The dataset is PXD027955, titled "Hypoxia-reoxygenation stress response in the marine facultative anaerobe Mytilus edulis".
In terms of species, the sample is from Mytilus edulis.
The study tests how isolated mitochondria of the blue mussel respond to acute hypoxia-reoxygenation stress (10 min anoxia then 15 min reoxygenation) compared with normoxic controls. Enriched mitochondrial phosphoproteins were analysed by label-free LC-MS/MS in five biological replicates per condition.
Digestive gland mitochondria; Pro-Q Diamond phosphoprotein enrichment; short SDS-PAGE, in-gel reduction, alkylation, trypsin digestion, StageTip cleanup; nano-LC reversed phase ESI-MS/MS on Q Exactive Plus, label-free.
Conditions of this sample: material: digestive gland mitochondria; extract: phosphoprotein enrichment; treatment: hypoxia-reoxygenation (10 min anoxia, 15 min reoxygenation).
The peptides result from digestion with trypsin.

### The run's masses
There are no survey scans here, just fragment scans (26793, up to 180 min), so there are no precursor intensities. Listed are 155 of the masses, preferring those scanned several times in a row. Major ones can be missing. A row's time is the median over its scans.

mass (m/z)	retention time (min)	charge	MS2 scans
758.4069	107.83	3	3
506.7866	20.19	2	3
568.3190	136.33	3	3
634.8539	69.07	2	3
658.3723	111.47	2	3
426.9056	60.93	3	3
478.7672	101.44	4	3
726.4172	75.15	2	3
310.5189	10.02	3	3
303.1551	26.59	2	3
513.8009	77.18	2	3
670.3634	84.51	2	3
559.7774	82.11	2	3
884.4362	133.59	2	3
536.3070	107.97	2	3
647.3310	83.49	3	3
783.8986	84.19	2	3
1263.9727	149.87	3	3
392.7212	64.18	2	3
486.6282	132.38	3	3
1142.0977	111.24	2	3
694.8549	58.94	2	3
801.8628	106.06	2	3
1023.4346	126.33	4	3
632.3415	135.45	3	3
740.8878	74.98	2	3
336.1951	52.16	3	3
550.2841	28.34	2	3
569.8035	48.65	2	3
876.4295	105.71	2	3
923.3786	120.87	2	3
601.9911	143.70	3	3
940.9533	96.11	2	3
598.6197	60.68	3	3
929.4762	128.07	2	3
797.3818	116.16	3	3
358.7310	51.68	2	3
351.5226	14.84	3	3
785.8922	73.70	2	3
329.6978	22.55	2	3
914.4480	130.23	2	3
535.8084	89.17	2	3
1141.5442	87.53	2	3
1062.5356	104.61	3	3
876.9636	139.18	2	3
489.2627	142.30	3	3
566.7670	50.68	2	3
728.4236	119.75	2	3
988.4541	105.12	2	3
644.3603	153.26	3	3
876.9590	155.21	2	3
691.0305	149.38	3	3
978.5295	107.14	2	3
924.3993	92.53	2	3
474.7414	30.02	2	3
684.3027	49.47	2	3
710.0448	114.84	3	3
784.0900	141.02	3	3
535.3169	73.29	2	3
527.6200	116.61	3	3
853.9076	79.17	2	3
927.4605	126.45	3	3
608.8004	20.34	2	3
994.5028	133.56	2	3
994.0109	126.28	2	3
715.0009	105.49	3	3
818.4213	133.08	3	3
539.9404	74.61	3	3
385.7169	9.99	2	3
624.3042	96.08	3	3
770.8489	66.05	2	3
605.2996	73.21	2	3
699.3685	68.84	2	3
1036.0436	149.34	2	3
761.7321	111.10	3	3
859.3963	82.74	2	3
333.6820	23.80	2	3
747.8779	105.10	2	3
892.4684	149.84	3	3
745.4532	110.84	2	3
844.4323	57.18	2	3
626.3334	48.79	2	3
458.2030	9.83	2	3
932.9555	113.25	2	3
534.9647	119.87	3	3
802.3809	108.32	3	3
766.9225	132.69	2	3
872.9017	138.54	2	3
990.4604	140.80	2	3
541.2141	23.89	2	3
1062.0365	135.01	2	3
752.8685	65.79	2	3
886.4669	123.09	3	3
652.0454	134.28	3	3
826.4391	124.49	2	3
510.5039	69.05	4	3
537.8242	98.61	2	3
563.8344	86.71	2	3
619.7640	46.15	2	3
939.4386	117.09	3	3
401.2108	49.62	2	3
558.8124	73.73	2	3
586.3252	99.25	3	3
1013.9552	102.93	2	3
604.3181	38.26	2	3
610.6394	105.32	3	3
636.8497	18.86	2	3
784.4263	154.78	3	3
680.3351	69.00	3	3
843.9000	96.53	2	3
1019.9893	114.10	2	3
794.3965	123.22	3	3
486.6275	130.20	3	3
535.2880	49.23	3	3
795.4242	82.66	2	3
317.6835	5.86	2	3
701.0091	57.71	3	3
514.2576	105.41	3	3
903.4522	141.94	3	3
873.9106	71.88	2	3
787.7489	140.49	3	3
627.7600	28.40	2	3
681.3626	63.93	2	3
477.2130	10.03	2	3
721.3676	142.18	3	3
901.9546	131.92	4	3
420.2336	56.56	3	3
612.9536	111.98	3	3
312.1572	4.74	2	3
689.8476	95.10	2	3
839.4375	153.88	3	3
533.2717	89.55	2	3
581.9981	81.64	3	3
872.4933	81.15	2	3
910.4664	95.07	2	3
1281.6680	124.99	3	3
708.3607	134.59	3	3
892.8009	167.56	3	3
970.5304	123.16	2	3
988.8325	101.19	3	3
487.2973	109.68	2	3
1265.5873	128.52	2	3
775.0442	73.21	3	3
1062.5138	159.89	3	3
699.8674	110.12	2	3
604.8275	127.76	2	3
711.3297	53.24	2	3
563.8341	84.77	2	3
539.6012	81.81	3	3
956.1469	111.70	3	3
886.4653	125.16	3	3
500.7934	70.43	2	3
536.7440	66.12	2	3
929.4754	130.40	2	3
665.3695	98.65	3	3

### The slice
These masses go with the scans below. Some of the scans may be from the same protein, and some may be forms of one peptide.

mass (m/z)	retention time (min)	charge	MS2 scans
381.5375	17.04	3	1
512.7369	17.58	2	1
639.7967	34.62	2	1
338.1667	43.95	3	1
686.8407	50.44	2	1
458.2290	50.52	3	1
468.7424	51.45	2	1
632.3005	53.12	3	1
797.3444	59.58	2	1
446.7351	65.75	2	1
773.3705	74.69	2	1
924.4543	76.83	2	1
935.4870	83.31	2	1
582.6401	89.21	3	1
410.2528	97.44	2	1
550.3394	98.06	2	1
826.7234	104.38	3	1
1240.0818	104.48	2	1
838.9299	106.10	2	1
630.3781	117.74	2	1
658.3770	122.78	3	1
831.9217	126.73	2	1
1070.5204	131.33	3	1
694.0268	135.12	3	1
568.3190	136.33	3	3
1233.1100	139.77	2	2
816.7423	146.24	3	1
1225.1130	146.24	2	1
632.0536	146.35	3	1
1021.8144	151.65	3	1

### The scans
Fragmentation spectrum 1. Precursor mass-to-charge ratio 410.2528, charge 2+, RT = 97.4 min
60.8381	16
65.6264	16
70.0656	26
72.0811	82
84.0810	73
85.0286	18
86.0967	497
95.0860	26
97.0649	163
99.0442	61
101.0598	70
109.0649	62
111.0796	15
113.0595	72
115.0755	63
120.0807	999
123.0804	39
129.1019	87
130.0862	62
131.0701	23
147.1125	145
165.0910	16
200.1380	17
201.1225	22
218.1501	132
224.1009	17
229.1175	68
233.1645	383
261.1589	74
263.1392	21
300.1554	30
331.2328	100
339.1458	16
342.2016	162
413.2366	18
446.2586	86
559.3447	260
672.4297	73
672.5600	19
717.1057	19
Peptide: FLLDLAK
Confidence in the match: very weak, 35%
Close rivals: FILDIAK (very weak, 30%); FLLDIAK (very weak, 30%)
Protein: STK31 (MEDL_12345, A0A8S3QPQ5)
Assigned peaks for the leading candidate: 84.0810 imm(K-17); 86.0967 imm(L/I); 120.0807 imm(F); 129.1019 y1-18; 130.0862 y1-17; 147.1125 y1; 200.1380 y2-18; 201.1225 y2-17; 218.1501 y2; 229.1175 int(LD); 233.1645 a2; 261.1589 b2; 300.1554 int(DLA); 331.2328 y3; 342.2016 int(LLD); 413.2366 int(LDLA); 446.2586 y4; 559.3447 y5; 672.4297 y6

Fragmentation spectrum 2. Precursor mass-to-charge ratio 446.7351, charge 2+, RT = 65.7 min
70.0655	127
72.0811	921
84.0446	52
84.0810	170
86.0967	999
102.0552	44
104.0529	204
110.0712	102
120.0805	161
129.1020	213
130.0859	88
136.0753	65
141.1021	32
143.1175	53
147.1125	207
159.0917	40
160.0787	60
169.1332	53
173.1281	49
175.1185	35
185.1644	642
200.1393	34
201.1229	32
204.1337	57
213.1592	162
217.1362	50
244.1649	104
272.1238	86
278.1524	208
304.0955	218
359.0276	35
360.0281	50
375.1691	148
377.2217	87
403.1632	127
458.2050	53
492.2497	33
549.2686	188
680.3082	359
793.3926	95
Peptide: VLMGDVMK
Confidence in the match: very strong, 99%
Protein: ATPeV1D (MEDL_53094, A0A8S3UEZ0)
Assigned peaks: 72.0811 imm(V); 84.0810 imm(K-17); 86.0967 imm(L/I); 104.0529 imm(M); 129.1020 y1-18; 130.0859 y1-17; 147.1125 y1; 185.1644 a2; 213.1592 b2; 272.1238 int(GDV); 278.1524 y2; 304.0955 int(MGD); 377.2217 y3; 403.1632 int(MGDV); 492.2497 y4; 549.2686 y5; 680.3082 y6; 793.3926 y7

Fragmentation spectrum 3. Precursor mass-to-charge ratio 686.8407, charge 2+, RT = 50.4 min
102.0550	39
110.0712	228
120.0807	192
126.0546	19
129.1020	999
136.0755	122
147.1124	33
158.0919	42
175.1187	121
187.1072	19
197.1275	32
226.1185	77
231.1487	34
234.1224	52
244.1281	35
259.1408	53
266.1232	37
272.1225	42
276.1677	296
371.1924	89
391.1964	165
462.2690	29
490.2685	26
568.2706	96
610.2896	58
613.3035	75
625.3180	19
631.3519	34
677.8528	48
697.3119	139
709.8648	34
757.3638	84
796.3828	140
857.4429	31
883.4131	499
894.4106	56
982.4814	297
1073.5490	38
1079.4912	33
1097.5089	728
Peptide: FKDVSVEYETR
Confidence in the match: very strong, 99%
Protein: SLC8A (MEDL_55298, A0A8S3ULF6)
Assigned peaks: 102.0550 imm(E); 120.0807 imm(F); 136.0755 imm(Y); 158.0919 y1-17; 175.1187 y1; 187.1072 int(VS); 244.1281 int(KD); 259.1408 b2-17; 276.1677 b2; 391.1964 b3; 462.2690 a4; 490.2685 b4; 568.2706 y4; 613.3035 y10(2+); 697.3119 y5; 796.3828 y6; 883.4131 y7; 982.4814 y8; 1079.4912 b9-18; 1097.5089 b9

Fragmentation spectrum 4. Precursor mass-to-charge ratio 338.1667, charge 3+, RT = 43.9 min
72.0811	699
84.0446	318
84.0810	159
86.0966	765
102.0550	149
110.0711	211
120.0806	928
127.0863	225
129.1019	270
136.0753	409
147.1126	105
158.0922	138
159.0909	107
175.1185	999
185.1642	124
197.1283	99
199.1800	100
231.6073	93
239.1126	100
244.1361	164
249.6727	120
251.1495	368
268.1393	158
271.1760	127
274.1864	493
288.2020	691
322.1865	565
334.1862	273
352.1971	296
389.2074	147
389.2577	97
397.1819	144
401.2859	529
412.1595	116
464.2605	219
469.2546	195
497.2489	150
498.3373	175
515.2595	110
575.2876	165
Peptide: EREEFFR
Confidence in the match: strong, 90%
Protein: ATPeV1D (MEDL_53094, A0A8S3UEZ0)
Assigned peaks: 84.0446 imm(E-18); 102.0550 a1; 120.0806 imm(F); 158.0922 y1-17; 175.1185 y1; 268.1393 b2-18; 322.1865 y2; 397.1819 b3-18; 469.2546 y3

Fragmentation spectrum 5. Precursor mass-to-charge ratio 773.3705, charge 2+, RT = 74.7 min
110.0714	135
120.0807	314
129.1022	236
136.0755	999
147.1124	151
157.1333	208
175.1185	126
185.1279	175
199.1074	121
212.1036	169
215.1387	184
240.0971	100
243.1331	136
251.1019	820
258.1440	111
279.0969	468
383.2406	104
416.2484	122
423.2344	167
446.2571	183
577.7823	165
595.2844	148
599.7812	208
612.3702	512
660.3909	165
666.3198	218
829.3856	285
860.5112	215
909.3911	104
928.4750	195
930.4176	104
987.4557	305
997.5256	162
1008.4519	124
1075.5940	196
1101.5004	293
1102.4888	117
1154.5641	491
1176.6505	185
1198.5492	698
Peptide: AIYPNGTYAGDTFR
Confidence in the match: very strong, 99%
Protein: E3 ubiquitin-protein ligase CBL (MEDL_9539, A0A8S3QIL2)
Assigned peaks: 120.0807 imm(F); 136.0755 imm(Y); 157.1333 a2; 175.1185 y1; 185.1279 b2; 212.1036 int(PN); 423.2344 y3; 595.2844 y5; 599.7812 y11(2+); 666.3198 y6; 829.3856 y7; 987.4557 y9; 1101.5004 y10; 1198.5492 y11

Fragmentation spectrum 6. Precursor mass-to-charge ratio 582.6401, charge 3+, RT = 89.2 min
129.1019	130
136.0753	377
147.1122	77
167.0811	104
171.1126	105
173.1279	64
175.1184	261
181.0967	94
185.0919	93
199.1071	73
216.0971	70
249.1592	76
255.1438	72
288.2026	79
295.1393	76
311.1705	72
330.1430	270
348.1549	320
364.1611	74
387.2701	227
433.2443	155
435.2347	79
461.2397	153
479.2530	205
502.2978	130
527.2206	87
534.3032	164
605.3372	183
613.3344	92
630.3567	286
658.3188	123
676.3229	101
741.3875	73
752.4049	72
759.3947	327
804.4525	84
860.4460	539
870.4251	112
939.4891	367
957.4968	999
Peptide: ISQPSYIPTEQDVLR
Confidence in the match: very strong, 99%
Protein: Guanine nucleotide-binding protein G(i) subunit alpha (MEDL_25129, A0A8S3RSG3)
Assigned peaks: 136.0753 imm(Y); 167.0811 int(PS-18); 171.1126 int(PT-28); 173.1279 a2; 175.1184 y1; 181.0967 int(PT-18); 185.0919 int(PS); 199.1071 int(PT); 216.0971 int(SQ); 288.2026 y2; 311.1705 b3-18; 330.1430 int(PSY-18); 348.1549 int(PSY); 387.2701 y3; 461.2397 int(PSYI); 479.2530 y8(2+); 502.2978 y4; 613.3344 y5-17; 630.3567 y5; 658.3188 b6-18; 676.3229 b6; 741.3875 y6-18; 759.3947 y6; 860.4460 y7; 939.4891 y8-18; 957.4968 y8

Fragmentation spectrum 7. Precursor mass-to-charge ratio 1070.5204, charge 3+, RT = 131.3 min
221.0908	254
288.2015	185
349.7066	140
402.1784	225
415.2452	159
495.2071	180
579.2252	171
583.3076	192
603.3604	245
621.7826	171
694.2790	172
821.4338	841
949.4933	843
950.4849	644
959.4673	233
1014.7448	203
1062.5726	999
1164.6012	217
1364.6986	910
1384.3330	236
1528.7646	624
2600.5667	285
Peptide: GYSQEEC[Carbamidomethyl]LQYKPVVYSNTIQSMMAIIR isolated at M+1
Confidence in the match: strong, 85%
Protein: Guanine nucleotide-binding protein G(i) subunit alpha (MEDL_25129, A0A8S3RSG3)
Assigned peaks: 221.0908 b2; 288.2015 y2; 402.1784 int(C[Carbamidomethyl]LQ); 603.3604 y5; 821.4338 y7; 949.4933 y8; 1062.5726 y9; 1364.6986 y12

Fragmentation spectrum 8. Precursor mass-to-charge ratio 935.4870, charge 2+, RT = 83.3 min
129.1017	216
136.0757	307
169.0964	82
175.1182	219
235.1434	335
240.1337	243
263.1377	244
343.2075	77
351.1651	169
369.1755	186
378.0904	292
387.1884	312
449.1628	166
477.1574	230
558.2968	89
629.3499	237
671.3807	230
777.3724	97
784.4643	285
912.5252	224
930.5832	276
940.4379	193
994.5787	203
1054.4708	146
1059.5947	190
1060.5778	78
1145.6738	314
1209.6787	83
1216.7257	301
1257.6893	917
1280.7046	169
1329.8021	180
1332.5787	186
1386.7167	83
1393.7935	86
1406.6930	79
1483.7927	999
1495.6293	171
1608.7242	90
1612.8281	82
Peptide: EKEPEPTFQILTNPAR
Confidence in the match: very strong, 99%
Protein: PSMD1 (MEDL_53867, A0A8S3U7V1)
Assigned peaks: 169.0964 int(PA); 175.1182 y1; 240.1337 b2-18; 343.2075 y3; 369.1755 b3-18; 387.1884 b3; 558.2968 y5; 629.3499 y11(2+); 671.3807 y6; 784.4643 y7; 912.5252 y8; 940.4379 b8-18; 1059.5947 y9; 1257.6893 y11; 1483.7927 y13; 1612.8281 y14

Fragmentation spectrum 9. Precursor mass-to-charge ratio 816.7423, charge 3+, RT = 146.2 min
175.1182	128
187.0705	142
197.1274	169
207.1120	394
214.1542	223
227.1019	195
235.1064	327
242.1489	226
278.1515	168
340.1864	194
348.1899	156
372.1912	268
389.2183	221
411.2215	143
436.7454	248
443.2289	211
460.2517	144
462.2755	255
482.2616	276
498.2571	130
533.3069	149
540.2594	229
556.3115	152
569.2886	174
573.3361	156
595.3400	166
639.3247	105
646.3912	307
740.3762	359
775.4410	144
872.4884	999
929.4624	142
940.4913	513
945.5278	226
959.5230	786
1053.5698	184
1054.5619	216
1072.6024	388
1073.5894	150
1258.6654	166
Peptide: QLFALMGNADEGELSPELAAIMK
Confidence in the match: very strong, 99%
Protein: Guanine nucleotide-binding protein G(i) subunit alpha (MEDL_25129, A0A8S3RSG3)
Assigned peaks: 187.0705 int(AD); 214.1542 a2; 227.1019 int(PE); 242.1489 b2; 278.1515 y2; 340.1864 int(PEL); 372.1912 b3-17; 389.2183 b3; 411.2215 int(PELA); 436.7454 y8(2+); 443.2289 b4-17; 460.2517 b4; 462.2755 y4; 482.2616 int(PELAA); 533.3069 y5; 556.3115 b5-17; 573.3361 b5; 595.3400 int(PELAAI); 646.3912 y6; 775.4410 y7; 872.4884 y8; 929.4624 b9-17; 959.5230 y9; 1072.6024 y10; 1258.6654 y12
Looks chimeric with: SFLLSEFVQDNLITVTVGGGGHR/3 at m/z 816.10, with 175.1182 y1; 235.1064 b2; 348.1899 b3; 540.2594 y6; 639.3247 y7; 740.3762 y8; 940.4913 y10; 1053.5698 y11

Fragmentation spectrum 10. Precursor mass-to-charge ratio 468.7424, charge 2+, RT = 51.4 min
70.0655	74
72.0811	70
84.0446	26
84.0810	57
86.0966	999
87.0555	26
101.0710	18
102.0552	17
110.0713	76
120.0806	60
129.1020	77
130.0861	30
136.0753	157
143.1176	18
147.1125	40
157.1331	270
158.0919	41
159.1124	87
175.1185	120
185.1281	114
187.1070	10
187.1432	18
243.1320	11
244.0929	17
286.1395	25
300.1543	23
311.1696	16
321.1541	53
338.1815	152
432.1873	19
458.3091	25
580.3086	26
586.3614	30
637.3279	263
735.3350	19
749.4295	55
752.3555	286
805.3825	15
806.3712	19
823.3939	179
Peptide: LADGIEYR
Confidence in the match: very strong, 99%
Protein: Copper transport protein (MEDL_20591, A0A8S3RHI6)
Assigned peaks: 84.0446 imm(E-18); 86.0966 imm(L/I); 102.0552 imm(E); 136.0753 imm(Y); 157.1331 a2; 158.0919 y1-17; 175.1185 y1; 185.1281 b2; 243.1320 int(IE); 244.0929 int(ADG); 286.1395 int(DGI); 300.1543 b3; 321.1541 y2-17; 338.1815 y2; 580.3086 y4; 637.3279 y5; 735.3350 y6-17; 752.3555 y6; 805.3825 y7-18; 806.3712 y7-17; 823.3939 y7

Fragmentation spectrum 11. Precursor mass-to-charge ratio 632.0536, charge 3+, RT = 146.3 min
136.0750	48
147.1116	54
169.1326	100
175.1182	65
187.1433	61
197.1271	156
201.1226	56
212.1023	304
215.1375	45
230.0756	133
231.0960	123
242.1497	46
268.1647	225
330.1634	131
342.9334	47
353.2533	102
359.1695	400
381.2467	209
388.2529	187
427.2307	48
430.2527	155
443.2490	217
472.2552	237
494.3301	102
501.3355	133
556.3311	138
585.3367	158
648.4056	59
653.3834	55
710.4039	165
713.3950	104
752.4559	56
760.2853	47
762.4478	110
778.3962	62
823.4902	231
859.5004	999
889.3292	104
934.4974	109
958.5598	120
Peptide: ITEVLPVALVPNFILQK
Confidence in the match: very strong, 99%
Protein: Histone deacetylase 11 (MEDL_54214, A0A8S3ULG6)
Assigned peaks: 147.1116 y1; 187.1433 a2; 197.1271 b2-18; 212.1023 int(PN); 215.1375 b2; 231.0960 int(TE); 242.1497 int(LQ); 268.1647 int(PVA); 330.1634 int(TEV); 359.1695 int(PNF); 381.2467 int(LPVA); 388.2529 y3; 430.2527 y7(2+); 443.2490 b4; 472.2552 int(PNFI); 501.3355 y4; 556.3311 b5; 585.3367 int(PNFIL); 648.4056 y5; 653.3834 b6; 713.3950 int(PNFILQ); 752.4559 b7; 762.4478 y6; 823.4902 b8; 859.5004 y7; 958.5598 y8

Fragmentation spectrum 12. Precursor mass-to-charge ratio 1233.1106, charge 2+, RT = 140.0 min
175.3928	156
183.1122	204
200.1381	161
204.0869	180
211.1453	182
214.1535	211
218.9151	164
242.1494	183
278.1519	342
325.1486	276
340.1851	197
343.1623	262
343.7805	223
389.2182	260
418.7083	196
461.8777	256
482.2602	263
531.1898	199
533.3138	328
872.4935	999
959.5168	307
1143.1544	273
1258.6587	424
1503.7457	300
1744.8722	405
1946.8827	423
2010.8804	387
Peptide: QLFALM[Oxidation]GNADEGELSPELAAIMK isolated at M+1
Confidence in the match: strong, 90%
Protein: Guanine nucleotide-binding protein G(i) subunit alpha (MEDL_25129, A0A8S3RSG3)
Assigned peaks: 214.1535 a2; 242.1494 b2; 278.1519 y2; 340.1851 int(PEL); 389.2182 b3; 482.2602 int(PELAA); 533.3138 y5; 872.4935 y8; 959.5168 y9; 1258.6587 y12; 1744.8722 y17

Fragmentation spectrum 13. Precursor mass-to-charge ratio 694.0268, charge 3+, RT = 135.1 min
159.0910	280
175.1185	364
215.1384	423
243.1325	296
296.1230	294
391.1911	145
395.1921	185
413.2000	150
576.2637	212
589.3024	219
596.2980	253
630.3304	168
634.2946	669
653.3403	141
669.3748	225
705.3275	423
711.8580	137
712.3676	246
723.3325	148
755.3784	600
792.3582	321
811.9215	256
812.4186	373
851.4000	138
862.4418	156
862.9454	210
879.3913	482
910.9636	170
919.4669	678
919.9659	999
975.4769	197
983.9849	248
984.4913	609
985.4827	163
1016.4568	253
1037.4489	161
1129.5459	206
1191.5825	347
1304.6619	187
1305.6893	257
Peptide: IENTLSYIISELDERER
Confidence in the match: very strong, 99%
Protein: ATPeV1D (MEDL_53094, A0A8S3UEZ0)
Assigned peaks: 175.1185 y1; 215.1384 a2; 243.1325 b2; 589.3024 y4; 630.3304 y10(2+); 711.8580 y11(2+); 755.3784 y12(2+); 811.9215 y13(2+); 812.4186 y13(2+)+i; 862.4418 y14(2+); 862.9454 y14(2+)+i; 919.4669 y15(2+); 919.9659 y15(2+)+i; 975.4769 y16-17(2+); 983.9849 y16(2+); 1016.4568 y8-17; 1129.5459 y9-17

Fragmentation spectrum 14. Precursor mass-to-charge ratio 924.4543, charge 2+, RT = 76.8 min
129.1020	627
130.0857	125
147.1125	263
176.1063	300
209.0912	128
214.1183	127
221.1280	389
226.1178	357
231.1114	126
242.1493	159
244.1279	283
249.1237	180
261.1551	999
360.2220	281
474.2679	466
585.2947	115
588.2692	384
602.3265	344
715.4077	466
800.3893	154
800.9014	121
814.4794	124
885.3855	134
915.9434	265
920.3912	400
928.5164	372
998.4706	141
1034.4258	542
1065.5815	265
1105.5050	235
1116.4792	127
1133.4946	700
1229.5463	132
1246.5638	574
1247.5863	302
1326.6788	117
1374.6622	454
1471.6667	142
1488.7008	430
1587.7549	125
Peptide: FTTGDFNHNVLQNVNK
Confidence in the match: very strong, 99%
Protein: ATPeV1D (MEDL_53094, A0A8S3UEZ0)
Assigned peaks: 129.1020 y1-18; 130.0857 y1-17; 147.1125 y1; 214.1183 int(NV); 221.1280 a2; 231.1114 b2-18; 242.1493 int(LQ); 244.1279 y2-17; 249.1237 b2; 261.1551 y2; 360.2220 y3; 474.2679 y4; 585.2947 y5-17; 602.3265 y5; 715.4077 y6; 800.3893 y14(2+); 814.4794 y7; 915.9434 prec-17(2+); 920.3912 b8; 928.5164 y8; 1034.4258 b9; 1065.5815 y9; 1105.5050 a10; 1116.4792 b10-17; 1133.4946 b10; 1229.5463 b11-17; 1246.5638 b11; 1326.6788 y11; 1374.6622 b12; 1471.6667 b13-17; 1488.7008 b13; 1587.7549 b14

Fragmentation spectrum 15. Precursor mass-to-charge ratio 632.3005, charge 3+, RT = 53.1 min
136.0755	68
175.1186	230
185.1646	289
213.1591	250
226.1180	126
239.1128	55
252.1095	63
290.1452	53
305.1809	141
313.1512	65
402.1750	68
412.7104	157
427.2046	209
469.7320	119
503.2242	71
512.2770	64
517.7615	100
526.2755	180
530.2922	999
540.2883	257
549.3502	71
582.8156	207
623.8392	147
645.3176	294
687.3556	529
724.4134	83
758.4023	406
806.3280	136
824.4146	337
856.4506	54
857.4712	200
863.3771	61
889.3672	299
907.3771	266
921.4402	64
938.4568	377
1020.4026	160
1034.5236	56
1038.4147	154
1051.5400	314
Peptide: YTHTSTDTMVIDPQSAK
Confidence in the match: very strong, 99%
Protein: Copper transport protein (MEDL_20591, A0A8S3RHI6)
Assigned peaks: 136.0755 imm(Y); 226.1180 int(PQ); 239.1128 int(TH); 305.1809 y3; 313.1512 int(PQS); 402.1750 b3; 503.2242 b4; 512.2770 y5-18; 530.2922 y5; 645.3176 y6; 758.4023 y7; 806.3280 b7; 857.4712 y8; 889.3672 b8-18; 907.3771 b8; 1020.4026 b9-18; 1038.4147 b9
Looks chimeric with: VLLNHFIHDR/2 at m/z 632.35, with 175.1186 y1; 213.1591 b2; 290.1452 y2; 427.2046 y3; 540.2883 y4; 687.3556 y5; 724.4134 b6; 824.4146 y6; 938.4568 y7; 1051.5400 y8

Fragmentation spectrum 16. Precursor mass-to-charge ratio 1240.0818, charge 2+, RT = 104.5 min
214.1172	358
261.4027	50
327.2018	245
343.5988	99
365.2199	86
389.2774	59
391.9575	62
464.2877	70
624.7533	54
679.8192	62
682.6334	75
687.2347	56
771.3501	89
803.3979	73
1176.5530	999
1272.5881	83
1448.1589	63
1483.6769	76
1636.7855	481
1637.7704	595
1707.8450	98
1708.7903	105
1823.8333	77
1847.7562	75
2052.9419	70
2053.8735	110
Peptide: VNIVDDDAPGEFQFQ[Deamidated]DSHVFAK
Confidence in the match: weak, 50%
Close rivals: VNIVDDDAPGEFQ[Deamidated]FQDSHVFAK (very weak, 35%); VNIVDDDAPGEFQFQDSHVFAK isolated at M+1 (very weak, 10%)
Protein: SLC8A (MEDL_55298, A0A8S3ULF6)
Assigned peaks for the leading candidate: 214.1172 b2; 327.2018 b3; 365.2199 y3; 464.2877 y4; 771.3501 b7; 803.3979 y7; 1272.5881 b12; 1483.6769 y12; 1637.7704 y14; 1708.7903 y15; 1823.8333 y16; 2053.8735 y18

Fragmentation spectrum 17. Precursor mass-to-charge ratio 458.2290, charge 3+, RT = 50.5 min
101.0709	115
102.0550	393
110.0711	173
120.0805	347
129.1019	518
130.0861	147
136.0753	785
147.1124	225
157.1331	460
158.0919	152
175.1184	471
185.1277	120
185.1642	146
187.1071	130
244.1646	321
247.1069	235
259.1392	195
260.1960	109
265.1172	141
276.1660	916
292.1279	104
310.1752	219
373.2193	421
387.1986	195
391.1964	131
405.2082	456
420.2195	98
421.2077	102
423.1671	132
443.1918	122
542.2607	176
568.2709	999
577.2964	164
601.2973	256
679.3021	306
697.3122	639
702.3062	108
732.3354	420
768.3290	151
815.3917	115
The same neutral mass as scan 3, in a different charge state and at about the same time. Shared peaks include scan 3's b3, y1, y4 and y5.
Peptide: FKDVSVEYETR
Confidence in the match: very strong, 98%
Protein: SLC8A (MEDL_55298, A0A8S3ULF6)
Assigned peaks: 102.0550 imm(E); 120.0805 imm(F); 136.0753 imm(Y); 158.0919 y1-17; 175.1184 y1; 187.1071 int(VS); 387.1986 y3-18; 391.1964 b3; 405.2082 y3; 568.2709 y4; 577.2964 b5; 679.3021 y5-18; 697.3122 y5

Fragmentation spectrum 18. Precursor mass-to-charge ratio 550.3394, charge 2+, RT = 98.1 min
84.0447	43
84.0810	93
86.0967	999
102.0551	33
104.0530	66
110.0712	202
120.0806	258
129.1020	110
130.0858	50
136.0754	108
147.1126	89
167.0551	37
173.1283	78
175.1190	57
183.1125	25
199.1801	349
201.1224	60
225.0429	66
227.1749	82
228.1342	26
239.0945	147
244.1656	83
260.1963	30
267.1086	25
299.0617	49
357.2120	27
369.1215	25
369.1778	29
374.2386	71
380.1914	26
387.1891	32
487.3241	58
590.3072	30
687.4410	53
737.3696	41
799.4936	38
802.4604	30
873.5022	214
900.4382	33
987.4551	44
Peptide: IIADSILNLK
Confidence in the match: very strong, 99%
Protein: Histone deacetylase 11 (MEDL_54214, A0A8S3ULG6)
Assigned peaks: 84.0810 imm(K-17); 86.0967 imm(L/I); 129.1020 y1-18; 130.0858 y1-17; 147.1126 y1; 173.1283 int(SI-28); 183.1125 int(SI-18); 199.1801 a2; 201.1224 int(SI); 227.1749 b2; 228.1342 int(LN); 260.1963 y2; 357.2120 y3-17; 374.2386 y3; 387.1891 int(IADS); 487.3241 y4; 687.4410 y6; 802.4604 y7; 873.5022 y8

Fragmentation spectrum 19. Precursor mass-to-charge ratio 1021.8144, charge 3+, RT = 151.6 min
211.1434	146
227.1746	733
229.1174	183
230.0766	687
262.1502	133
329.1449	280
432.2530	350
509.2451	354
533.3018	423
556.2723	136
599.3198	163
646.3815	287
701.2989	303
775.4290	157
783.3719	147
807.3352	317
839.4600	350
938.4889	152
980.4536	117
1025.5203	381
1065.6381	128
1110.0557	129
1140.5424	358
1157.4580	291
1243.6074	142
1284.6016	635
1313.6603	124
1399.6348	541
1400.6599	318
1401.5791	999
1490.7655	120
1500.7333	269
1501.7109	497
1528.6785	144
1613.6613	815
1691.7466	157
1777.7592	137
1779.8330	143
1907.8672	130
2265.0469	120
Peptide: DNVAGVMLPIFESYQDGSDSYELTGLSR
Confidence in the match: very strong, 99%
Protein: ATPeV1D (MEDL_53094, A0A8S3UEZ0)
Assigned peaks: 211.1434 int(LP); 230.0766 b2; 262.1502 y2; 329.1449 b3; 432.2530 y4; 533.3018 y5; 556.2723 b6; 646.3815 y6; 775.4290 y7; 783.3719 b8-17; 938.4889 y8; 1025.5203 y9; 1140.5424 y10; 1284.6016 y12; 1399.6348 y13; 1777.7592 y16; 1779.8330 b16

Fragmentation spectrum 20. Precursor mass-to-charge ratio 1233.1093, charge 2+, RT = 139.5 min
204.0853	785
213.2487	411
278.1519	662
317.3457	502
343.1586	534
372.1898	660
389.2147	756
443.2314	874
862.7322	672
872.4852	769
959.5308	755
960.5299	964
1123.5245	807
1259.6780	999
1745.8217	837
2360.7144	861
Peptide: QLFALM[Oxidation]GN[Deamidated]ADEGELSPELAAIMK
Confidence in the match: very weak, 35%
Close rivals: QLFALM[Oxidation]GNADEGELSPELAAIMK isolated at M+1 (very weak, 20%)
Protein: Guanine nucleotide-binding protein G(i) subunit alpha (MEDL_25129, A0A8S3RSG3), if the peptide is right
Assigned peaks for the leading candidate: 278.1519 y2; 372.1898 b3-17; 389.2147 b3; 443.2314 b4-17; 872.4852 y8; 959.5308 y9; 1745.8217 y17

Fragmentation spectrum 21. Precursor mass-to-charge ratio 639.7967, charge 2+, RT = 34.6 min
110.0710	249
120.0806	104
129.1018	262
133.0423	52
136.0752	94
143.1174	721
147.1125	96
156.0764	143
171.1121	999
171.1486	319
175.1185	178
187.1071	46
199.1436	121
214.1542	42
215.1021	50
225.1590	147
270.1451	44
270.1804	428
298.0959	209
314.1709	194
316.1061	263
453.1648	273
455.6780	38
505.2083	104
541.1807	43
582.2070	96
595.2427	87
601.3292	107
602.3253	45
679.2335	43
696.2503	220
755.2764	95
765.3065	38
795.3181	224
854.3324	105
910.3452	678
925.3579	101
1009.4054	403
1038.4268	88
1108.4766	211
Peptide: AVVVDVNEHC[Carbamidomethyl]H
Confidence in the match: very strong, 99%
Protein: Copper transport protein (MEDL_20591, A0A8S3RHI6)
Assigned peaks: 110.0710 imm(H); 133.0423 imm(C(cam)); 143.1174 a2; 156.0764 y1; 171.1121 b2; 171.1486 int(VV-28); 187.1071 int(VD-28); 199.1436 int(VV); 215.1021 int(VD); 270.1804 b3; 298.0959 y2-18; 314.1709 int(VVD); 316.1061 y2; 453.1648 y3; 455.6780 y7(2+); 505.2083 y8(2+); 541.1807 int(NEHC[Carbamidomethyl]); 582.2070 y4; 696.2503 y5; 795.3181 y6; 910.3452 y7; 1009.4054 y8; 1108.4766 y9

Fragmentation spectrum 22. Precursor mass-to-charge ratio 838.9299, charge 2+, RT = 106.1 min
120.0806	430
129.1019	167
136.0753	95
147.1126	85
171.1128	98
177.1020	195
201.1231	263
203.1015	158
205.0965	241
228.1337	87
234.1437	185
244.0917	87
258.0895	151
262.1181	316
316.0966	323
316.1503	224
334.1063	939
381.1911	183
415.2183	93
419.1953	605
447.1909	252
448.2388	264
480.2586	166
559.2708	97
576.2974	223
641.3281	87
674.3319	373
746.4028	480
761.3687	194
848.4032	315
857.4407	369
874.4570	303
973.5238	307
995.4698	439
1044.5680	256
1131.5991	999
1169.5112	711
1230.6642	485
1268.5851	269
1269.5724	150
Peptide: MSDIVSAVQGIQDVSK
Confidence in the match: very strong, 99%
Protein: SLC8A (MEDL_55298, A0A8S3ULF6)
Assigned peaks: 129.1019 y1-18; 147.1126 y1; 171.1128 int(AV); 228.1337 int(VQ); 234.1437 y2; 244.0917 int(QD); 316.0966 b3-18; 316.1503 int(SDI); 334.1063 b3; 415.2183 int(SDIV); 419.1953 a4; 447.1909 b4; 448.2388 y4; 559.2708 y5-17; 576.2974 y5; 746.4028 y7; 857.4407 y8-17; 874.4570 y8; 973.5238 y9; 1044.5680 y10; 1131.5991 y11; 1230.6642 y12

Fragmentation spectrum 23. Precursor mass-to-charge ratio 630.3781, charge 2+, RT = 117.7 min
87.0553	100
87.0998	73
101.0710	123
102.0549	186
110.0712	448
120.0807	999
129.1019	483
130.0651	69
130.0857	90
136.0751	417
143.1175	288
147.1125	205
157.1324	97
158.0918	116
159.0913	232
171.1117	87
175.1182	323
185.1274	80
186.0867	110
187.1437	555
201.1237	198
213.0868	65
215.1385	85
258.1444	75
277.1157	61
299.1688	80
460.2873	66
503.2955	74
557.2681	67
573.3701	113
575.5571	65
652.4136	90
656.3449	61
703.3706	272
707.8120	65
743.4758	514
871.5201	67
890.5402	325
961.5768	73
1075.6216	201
Peptide: LANAFGLLTLAR
Confidence in the match: very strong, 99%
Protein: Major facilitator superfamily (MFS) profile domain-containing protein (MEDL_10388, A0A8S3QJC6)
Assigned peaks: 87.0553 imm(N); 120.0807 imm(F); 157.1324 a2; 158.0918 y1-17; 175.1182 y1; 185.1274 b2; 299.1688 b3; 460.2873 y4; 557.2681 b6-17; 573.3701 y5; 743.4758 y7; 890.5402 y8; 961.5768 y9; 1075.6216 y10

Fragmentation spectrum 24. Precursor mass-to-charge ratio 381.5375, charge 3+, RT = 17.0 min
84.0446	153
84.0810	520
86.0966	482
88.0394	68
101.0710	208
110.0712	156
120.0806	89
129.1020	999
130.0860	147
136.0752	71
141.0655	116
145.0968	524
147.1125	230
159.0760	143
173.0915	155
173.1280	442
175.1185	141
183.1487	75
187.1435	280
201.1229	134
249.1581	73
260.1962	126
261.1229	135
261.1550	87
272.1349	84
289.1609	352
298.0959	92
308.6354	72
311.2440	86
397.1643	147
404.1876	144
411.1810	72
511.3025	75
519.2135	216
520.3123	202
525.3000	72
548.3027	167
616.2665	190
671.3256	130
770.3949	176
Peptide: TATVVC[Carbamidomethyl]HINK
Confidence in the match: very strong, 99%
Protein: SLC8A (MEDL_55298, A0A8S3ULF6)
Assigned peaks: 84.0810 imm(K-17); 86.0966 imm(L/I); 110.0712 imm(H); 129.1020 y1-18; 130.0860 y1-17; 145.0968 a2; 147.1125 y1; 173.0915 b2; 261.1550 y2; 397.1643 int(VC[Carbamidomethyl]H); 411.1810 int(C[Carbamidomethyl]HI); 511.3025 y4; 671.3256 y5; 770.3949 y6

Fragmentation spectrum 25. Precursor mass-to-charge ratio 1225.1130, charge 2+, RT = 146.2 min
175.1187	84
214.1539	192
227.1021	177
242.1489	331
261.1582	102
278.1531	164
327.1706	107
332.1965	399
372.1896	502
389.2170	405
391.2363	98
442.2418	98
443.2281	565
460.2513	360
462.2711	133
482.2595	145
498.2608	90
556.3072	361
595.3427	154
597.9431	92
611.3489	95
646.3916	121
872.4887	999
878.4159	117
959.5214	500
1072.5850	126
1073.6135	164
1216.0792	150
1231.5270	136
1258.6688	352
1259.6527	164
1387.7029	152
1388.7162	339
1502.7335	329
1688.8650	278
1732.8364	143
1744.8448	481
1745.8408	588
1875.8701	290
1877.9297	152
Peptide: QLFALMGNADEGELSPELAAIMK isolated at M+1
Confidence in the match: very strong, 99%
Protein: Guanine nucleotide-binding protein G(i) subunit alpha (MEDL_25129, A0A8S3RSG3)
Assigned peaks: 214.1539 a2; 227.1021 int(PE); 242.1489 b2; 261.1582 int(LF); 278.1531 y2; 332.1965 int(LFA); 372.1896 b3-17; 389.2170 b3; 391.2363 y3; 442.2418 b4-18; 443.2281 b4-17; 460.2513 b4; 462.2711 y4; 482.2595 int(PELAA); 556.3072 b5-17; 595.3427 int(PELAAI); 646.3916 y6; 872.4887 y8; 959.5214 y9; 1216.0792 prec-17(2+); 1258.6688 y12; 1387.7029 y13; 1388.7162 y13+i; 1502.7335 y14; 1744.8448 y17; 1745.8408 y17+i; 1875.8701 y18

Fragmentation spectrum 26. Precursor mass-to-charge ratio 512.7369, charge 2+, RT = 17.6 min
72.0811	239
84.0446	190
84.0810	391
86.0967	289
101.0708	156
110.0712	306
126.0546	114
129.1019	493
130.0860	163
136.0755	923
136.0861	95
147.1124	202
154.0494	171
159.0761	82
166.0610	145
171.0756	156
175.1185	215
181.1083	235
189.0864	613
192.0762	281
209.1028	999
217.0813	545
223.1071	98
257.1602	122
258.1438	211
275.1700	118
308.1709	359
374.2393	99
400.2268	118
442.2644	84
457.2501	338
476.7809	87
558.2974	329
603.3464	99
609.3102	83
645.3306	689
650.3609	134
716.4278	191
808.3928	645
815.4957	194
Peptide: SEYSTGPQR
Confidence in the match: very strong, 99%
Protein: Zinc transporter ZIP11 (MEDL_30421, A0A8S3S4H8)
Assigned peaks: 84.0446 imm(E-18); 101.0708 imm(Q); 136.0755 imm(Y); 159.0761 int(TG); 175.1185 y1; 189.0864 a2; 217.0813 b2; 400.2268 y3; 457.2501 y4; 558.2974 y5; 645.3306 y6; 808.3928 y7

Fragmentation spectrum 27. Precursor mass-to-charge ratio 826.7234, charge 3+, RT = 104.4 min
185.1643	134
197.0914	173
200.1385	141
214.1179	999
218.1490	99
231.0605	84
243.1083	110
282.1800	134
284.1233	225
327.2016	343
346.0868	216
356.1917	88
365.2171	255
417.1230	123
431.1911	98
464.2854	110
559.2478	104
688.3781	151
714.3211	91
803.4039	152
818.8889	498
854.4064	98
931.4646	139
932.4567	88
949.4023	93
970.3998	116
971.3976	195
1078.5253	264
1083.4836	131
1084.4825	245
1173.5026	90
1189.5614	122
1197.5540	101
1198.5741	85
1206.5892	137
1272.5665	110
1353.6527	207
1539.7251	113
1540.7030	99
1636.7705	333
Peptide: VNIVDDDAPGEFQFQDSHVFAK
Confidence in the match: very strong, 99%
Protein: SLC8A (MEDL_55298, A0A8S3ULF6)
Assigned peaks: 197.0914 b2-17; 200.1385 y2-18; 214.1179 b2; 218.1490 y2; 231.0605 int(DD); 284.1233 int(DAP); 327.2016 b3; 346.0868 int(DDD); 365.2171 y3; 417.1230 int(DDDA); 431.1911 int(PGEF); 464.2854 y4; 559.2478 int(PGEFQ); 688.3781 y6; 803.4039 y7; 818.8889 y14(2+); 854.4064 y15(2+); 931.4646 y8; 1078.5253 y9; 1189.5614 y10-17; 1206.5892 y10; 1272.5665 b12; 1353.6527 y11; 1539.7251 y13; 1636.7705 y14

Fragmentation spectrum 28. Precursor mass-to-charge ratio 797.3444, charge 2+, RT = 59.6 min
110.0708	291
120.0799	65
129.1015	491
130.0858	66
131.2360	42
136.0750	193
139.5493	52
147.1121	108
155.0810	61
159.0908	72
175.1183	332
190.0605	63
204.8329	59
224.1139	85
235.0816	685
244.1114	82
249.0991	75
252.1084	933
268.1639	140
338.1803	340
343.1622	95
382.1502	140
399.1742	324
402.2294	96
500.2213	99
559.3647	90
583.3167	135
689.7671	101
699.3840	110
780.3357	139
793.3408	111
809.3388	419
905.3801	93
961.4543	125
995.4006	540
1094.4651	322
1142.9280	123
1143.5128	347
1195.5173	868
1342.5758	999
Peptide: NHFTVADNEEFDR
Confidence in the match: strong, 90%
Protein: SULT1 (MEDL_35039, A0A8S3SUC5)
Assigned peaks: 110.0708 imm(H); 120.0799 imm(F); 175.1183 y1; 224.1139 a2; 235.0816 b2-17; 252.1084 b2; 382.1502 b3-17; 399.1742 b3; 500.2213 b4; 809.3388 y6; 995.4006 y8; 1094.4651 y9; 1195.5173 y10; 1342.5758 y11

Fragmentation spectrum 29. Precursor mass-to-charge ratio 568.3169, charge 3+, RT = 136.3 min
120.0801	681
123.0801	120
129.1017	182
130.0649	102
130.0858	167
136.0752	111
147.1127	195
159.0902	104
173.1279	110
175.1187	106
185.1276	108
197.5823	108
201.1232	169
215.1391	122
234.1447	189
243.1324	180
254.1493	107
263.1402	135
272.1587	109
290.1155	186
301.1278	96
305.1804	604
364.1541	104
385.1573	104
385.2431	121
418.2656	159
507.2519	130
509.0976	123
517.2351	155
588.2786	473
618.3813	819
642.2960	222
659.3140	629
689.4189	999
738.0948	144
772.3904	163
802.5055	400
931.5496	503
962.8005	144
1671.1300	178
Peptide: not identified

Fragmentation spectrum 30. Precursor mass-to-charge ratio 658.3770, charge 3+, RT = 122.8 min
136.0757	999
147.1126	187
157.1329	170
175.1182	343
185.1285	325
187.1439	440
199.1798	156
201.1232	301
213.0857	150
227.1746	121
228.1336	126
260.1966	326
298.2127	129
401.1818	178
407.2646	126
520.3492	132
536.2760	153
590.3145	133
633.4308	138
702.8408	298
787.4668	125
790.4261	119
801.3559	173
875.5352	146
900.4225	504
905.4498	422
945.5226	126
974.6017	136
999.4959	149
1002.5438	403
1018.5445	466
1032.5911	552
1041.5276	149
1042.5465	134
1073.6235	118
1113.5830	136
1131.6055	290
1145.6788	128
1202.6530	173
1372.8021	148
Peptide: no peptide assigned

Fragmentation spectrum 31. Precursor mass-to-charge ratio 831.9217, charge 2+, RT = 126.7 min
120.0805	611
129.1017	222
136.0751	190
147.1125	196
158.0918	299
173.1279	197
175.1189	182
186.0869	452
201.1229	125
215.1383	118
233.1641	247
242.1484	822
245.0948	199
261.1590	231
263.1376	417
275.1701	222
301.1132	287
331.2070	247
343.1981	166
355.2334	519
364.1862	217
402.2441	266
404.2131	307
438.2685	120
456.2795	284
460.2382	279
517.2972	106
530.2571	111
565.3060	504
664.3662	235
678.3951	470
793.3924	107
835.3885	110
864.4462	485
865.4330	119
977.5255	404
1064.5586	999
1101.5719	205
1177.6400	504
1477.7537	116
Peptide: NADGQLSLAEFIEGAK
Confidence in the match: very strong, 99%
Protein: EF-hand domain-containing protein (MEDL_42348, A0A8S3T748)
Assigned peaks: 120.0805 imm(F); 129.1017 y1-18; 147.1125 y1; 158.0918 a2; 186.0869 b2; 201.1229 y2-17; 233.1641 int(FI-28); 242.1484 int(QL); 261.1590 int(FI); 275.1701 y3; 301.1132 b3; 404.2131 y4; 517.2972 y5; 664.3662 y6; 864.4462 y8; 977.5255 y9; 1064.5586 y10; 1177.6400 y11; 1477.7537 y14

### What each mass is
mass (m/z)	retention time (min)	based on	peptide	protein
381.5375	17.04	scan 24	TATVVC[Carbamidomethyl]HINK	SLC8A (A0A8S3ULF6)
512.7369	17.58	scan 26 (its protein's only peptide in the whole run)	SEYSTGPQR	Zinc transporter ZIP11 (A0A8S3S4H8) (rests on one peptide)
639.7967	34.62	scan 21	AVVVDVNEHC[Carbamidomethyl]H	Copper transport protein (A0A8S3RHI6)
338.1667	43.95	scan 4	EREEFFR	ATPeV1D (A0A8S3UEZ0)
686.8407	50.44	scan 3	FKDVSVEYETR	SLC8A (A0A8S3ULF6)
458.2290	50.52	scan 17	FKDVSVEYETR	SLC8A (A0A8S3ULF6)
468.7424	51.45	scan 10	LADGIEYR	Copper transport protein (A0A8S3RHI6)
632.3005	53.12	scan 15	YTHTSTDTMVIDPQSAK	Copper transport protein (A0A8S3RHI6)
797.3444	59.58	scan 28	NHFTVADNEEFDR	SULT1 (A0A8S3SUC5)
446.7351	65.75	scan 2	VLMGDVMK	ATPeV1D (A0A8S3UEZ0)
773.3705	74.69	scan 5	AIYPNGTYAGDTFR	E3 ubiquitin-protein ligase CBL (A0A8S3QIL2)
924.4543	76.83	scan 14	FTTGDFNHNVLQNVNK	ATPeV1D (A0A8S3UEZ0)
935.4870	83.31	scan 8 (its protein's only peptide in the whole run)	EKEPEPTFQILTNPAR	PSMD1 (A0A8S3U7V1) (rests on one peptide)
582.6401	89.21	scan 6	ISQPSYIPTEQDVLR	Guanine nucleotide-binding protein G(i) subunit alpha (A0A8S3RSG3)
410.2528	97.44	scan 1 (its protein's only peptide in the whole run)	FLLDLAK (I or L uncertain)	STK31 (A0A8S3QPQ5) (rests on one peptide)
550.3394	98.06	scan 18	IIADSILNLK	Histone deacetylase 11 (A0A8S3ULG6)
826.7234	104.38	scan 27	VNIVDDDAPGEFQFQDSHVFAK	SLC8A (A0A8S3ULF6)
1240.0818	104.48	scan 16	VNIVDDDAPGEFQFQ[Deamidated]DSHVFAK (modification uncertain)	SLC8A (A0A8S3ULF6)
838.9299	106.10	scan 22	MSDIVSAVQGIQDVSK	SLC8A (A0A8S3ULF6)
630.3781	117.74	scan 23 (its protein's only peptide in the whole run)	LANAFGLLTLAR	Major facilitator superfamily (MFS) profile domain-containing protein (A0A8S3QJC6) (rests on one peptide)
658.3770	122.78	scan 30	no label	-
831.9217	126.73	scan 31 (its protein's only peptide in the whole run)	NADGQLSLAEFIEGAK	EF-hand domain-containing protein (A0A8S3T748) (rests on one peptide)
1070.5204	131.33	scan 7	GYSQEEC[Carbamidomethyl]LQYKPVVYSNTIQSMMAIIR isolated at M+1	Guanine nucleotide-binding protein G(i) subunit alpha (A0A8S3RSG3)
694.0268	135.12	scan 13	IENTLSYIISELDERER	ATPeV1D (A0A8S3UEZ0)
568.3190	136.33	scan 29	no label	-
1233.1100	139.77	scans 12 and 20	QLFALM[Oxidation]GNADEGELSPELAAIMK isolated at M+1	Guanine nucleotide-binding protein G(i) subunit alpha (A0A8S3RSG3)
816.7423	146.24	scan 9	QLFALMGNADEGELSPELAAIMK	Guanine nucleotide-binding protein G(i) subunit alpha (A0A8S3RSG3)
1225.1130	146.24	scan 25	QLFALMGNADEGELSPELAAIMK isolated at M+1	Guanine nucleotide-binding protein G(i) subunit alpha (A0A8S3RSG3)
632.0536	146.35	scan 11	ITEVLPVALVPNFILQK	Histone deacetylase 11 (A0A8S3ULG6)
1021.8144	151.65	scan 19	DNVAGVMLPIFESYQDGSDSYELTGLSR	ATPeV1D (A0A8S3UEZ0)

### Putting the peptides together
- Scans 2, 4, 13, 14 and 19: 5 peptides of ATPeV1D (MEDL_53094, A0A8S3UEZ0). These scans cover residues 56-63, 74-89, 99-126 and 180-201 of its 251 residues.
- Scans 3, 16, 17, 22, 24 and 27: 4 peptides of SLC8A (MEDL_55298, A0A8S3ULF6). These scans cover residues 337-352, 420-430, 495-516 and 605-614 of its 954 residues.
- Scans 6, 7, 9, 12 and 25: 3 peptides of Guanine nucleotide-binding protein G(i) subunit alpha (MEDL_25129, A0A8S3RSG3). These scans cover residues 60-86, 106-128 and 162-176 of its 350 residues. Scan 20 may belong here too.
- Scans 10, 15 and 21: 3 peptides of Copper transport protein (MEDL_20591, A0A8S3RHI6). These scans cover residues 274-290, 299-306 and 386-396 of its 396 residues.
- Scans 11 and 18: 2 peptides of Histone deacetylase 11 (MEDL_54214, A0A8S3ULG6). These scans cover residues 138-154 and 352-361 of its 402 residues.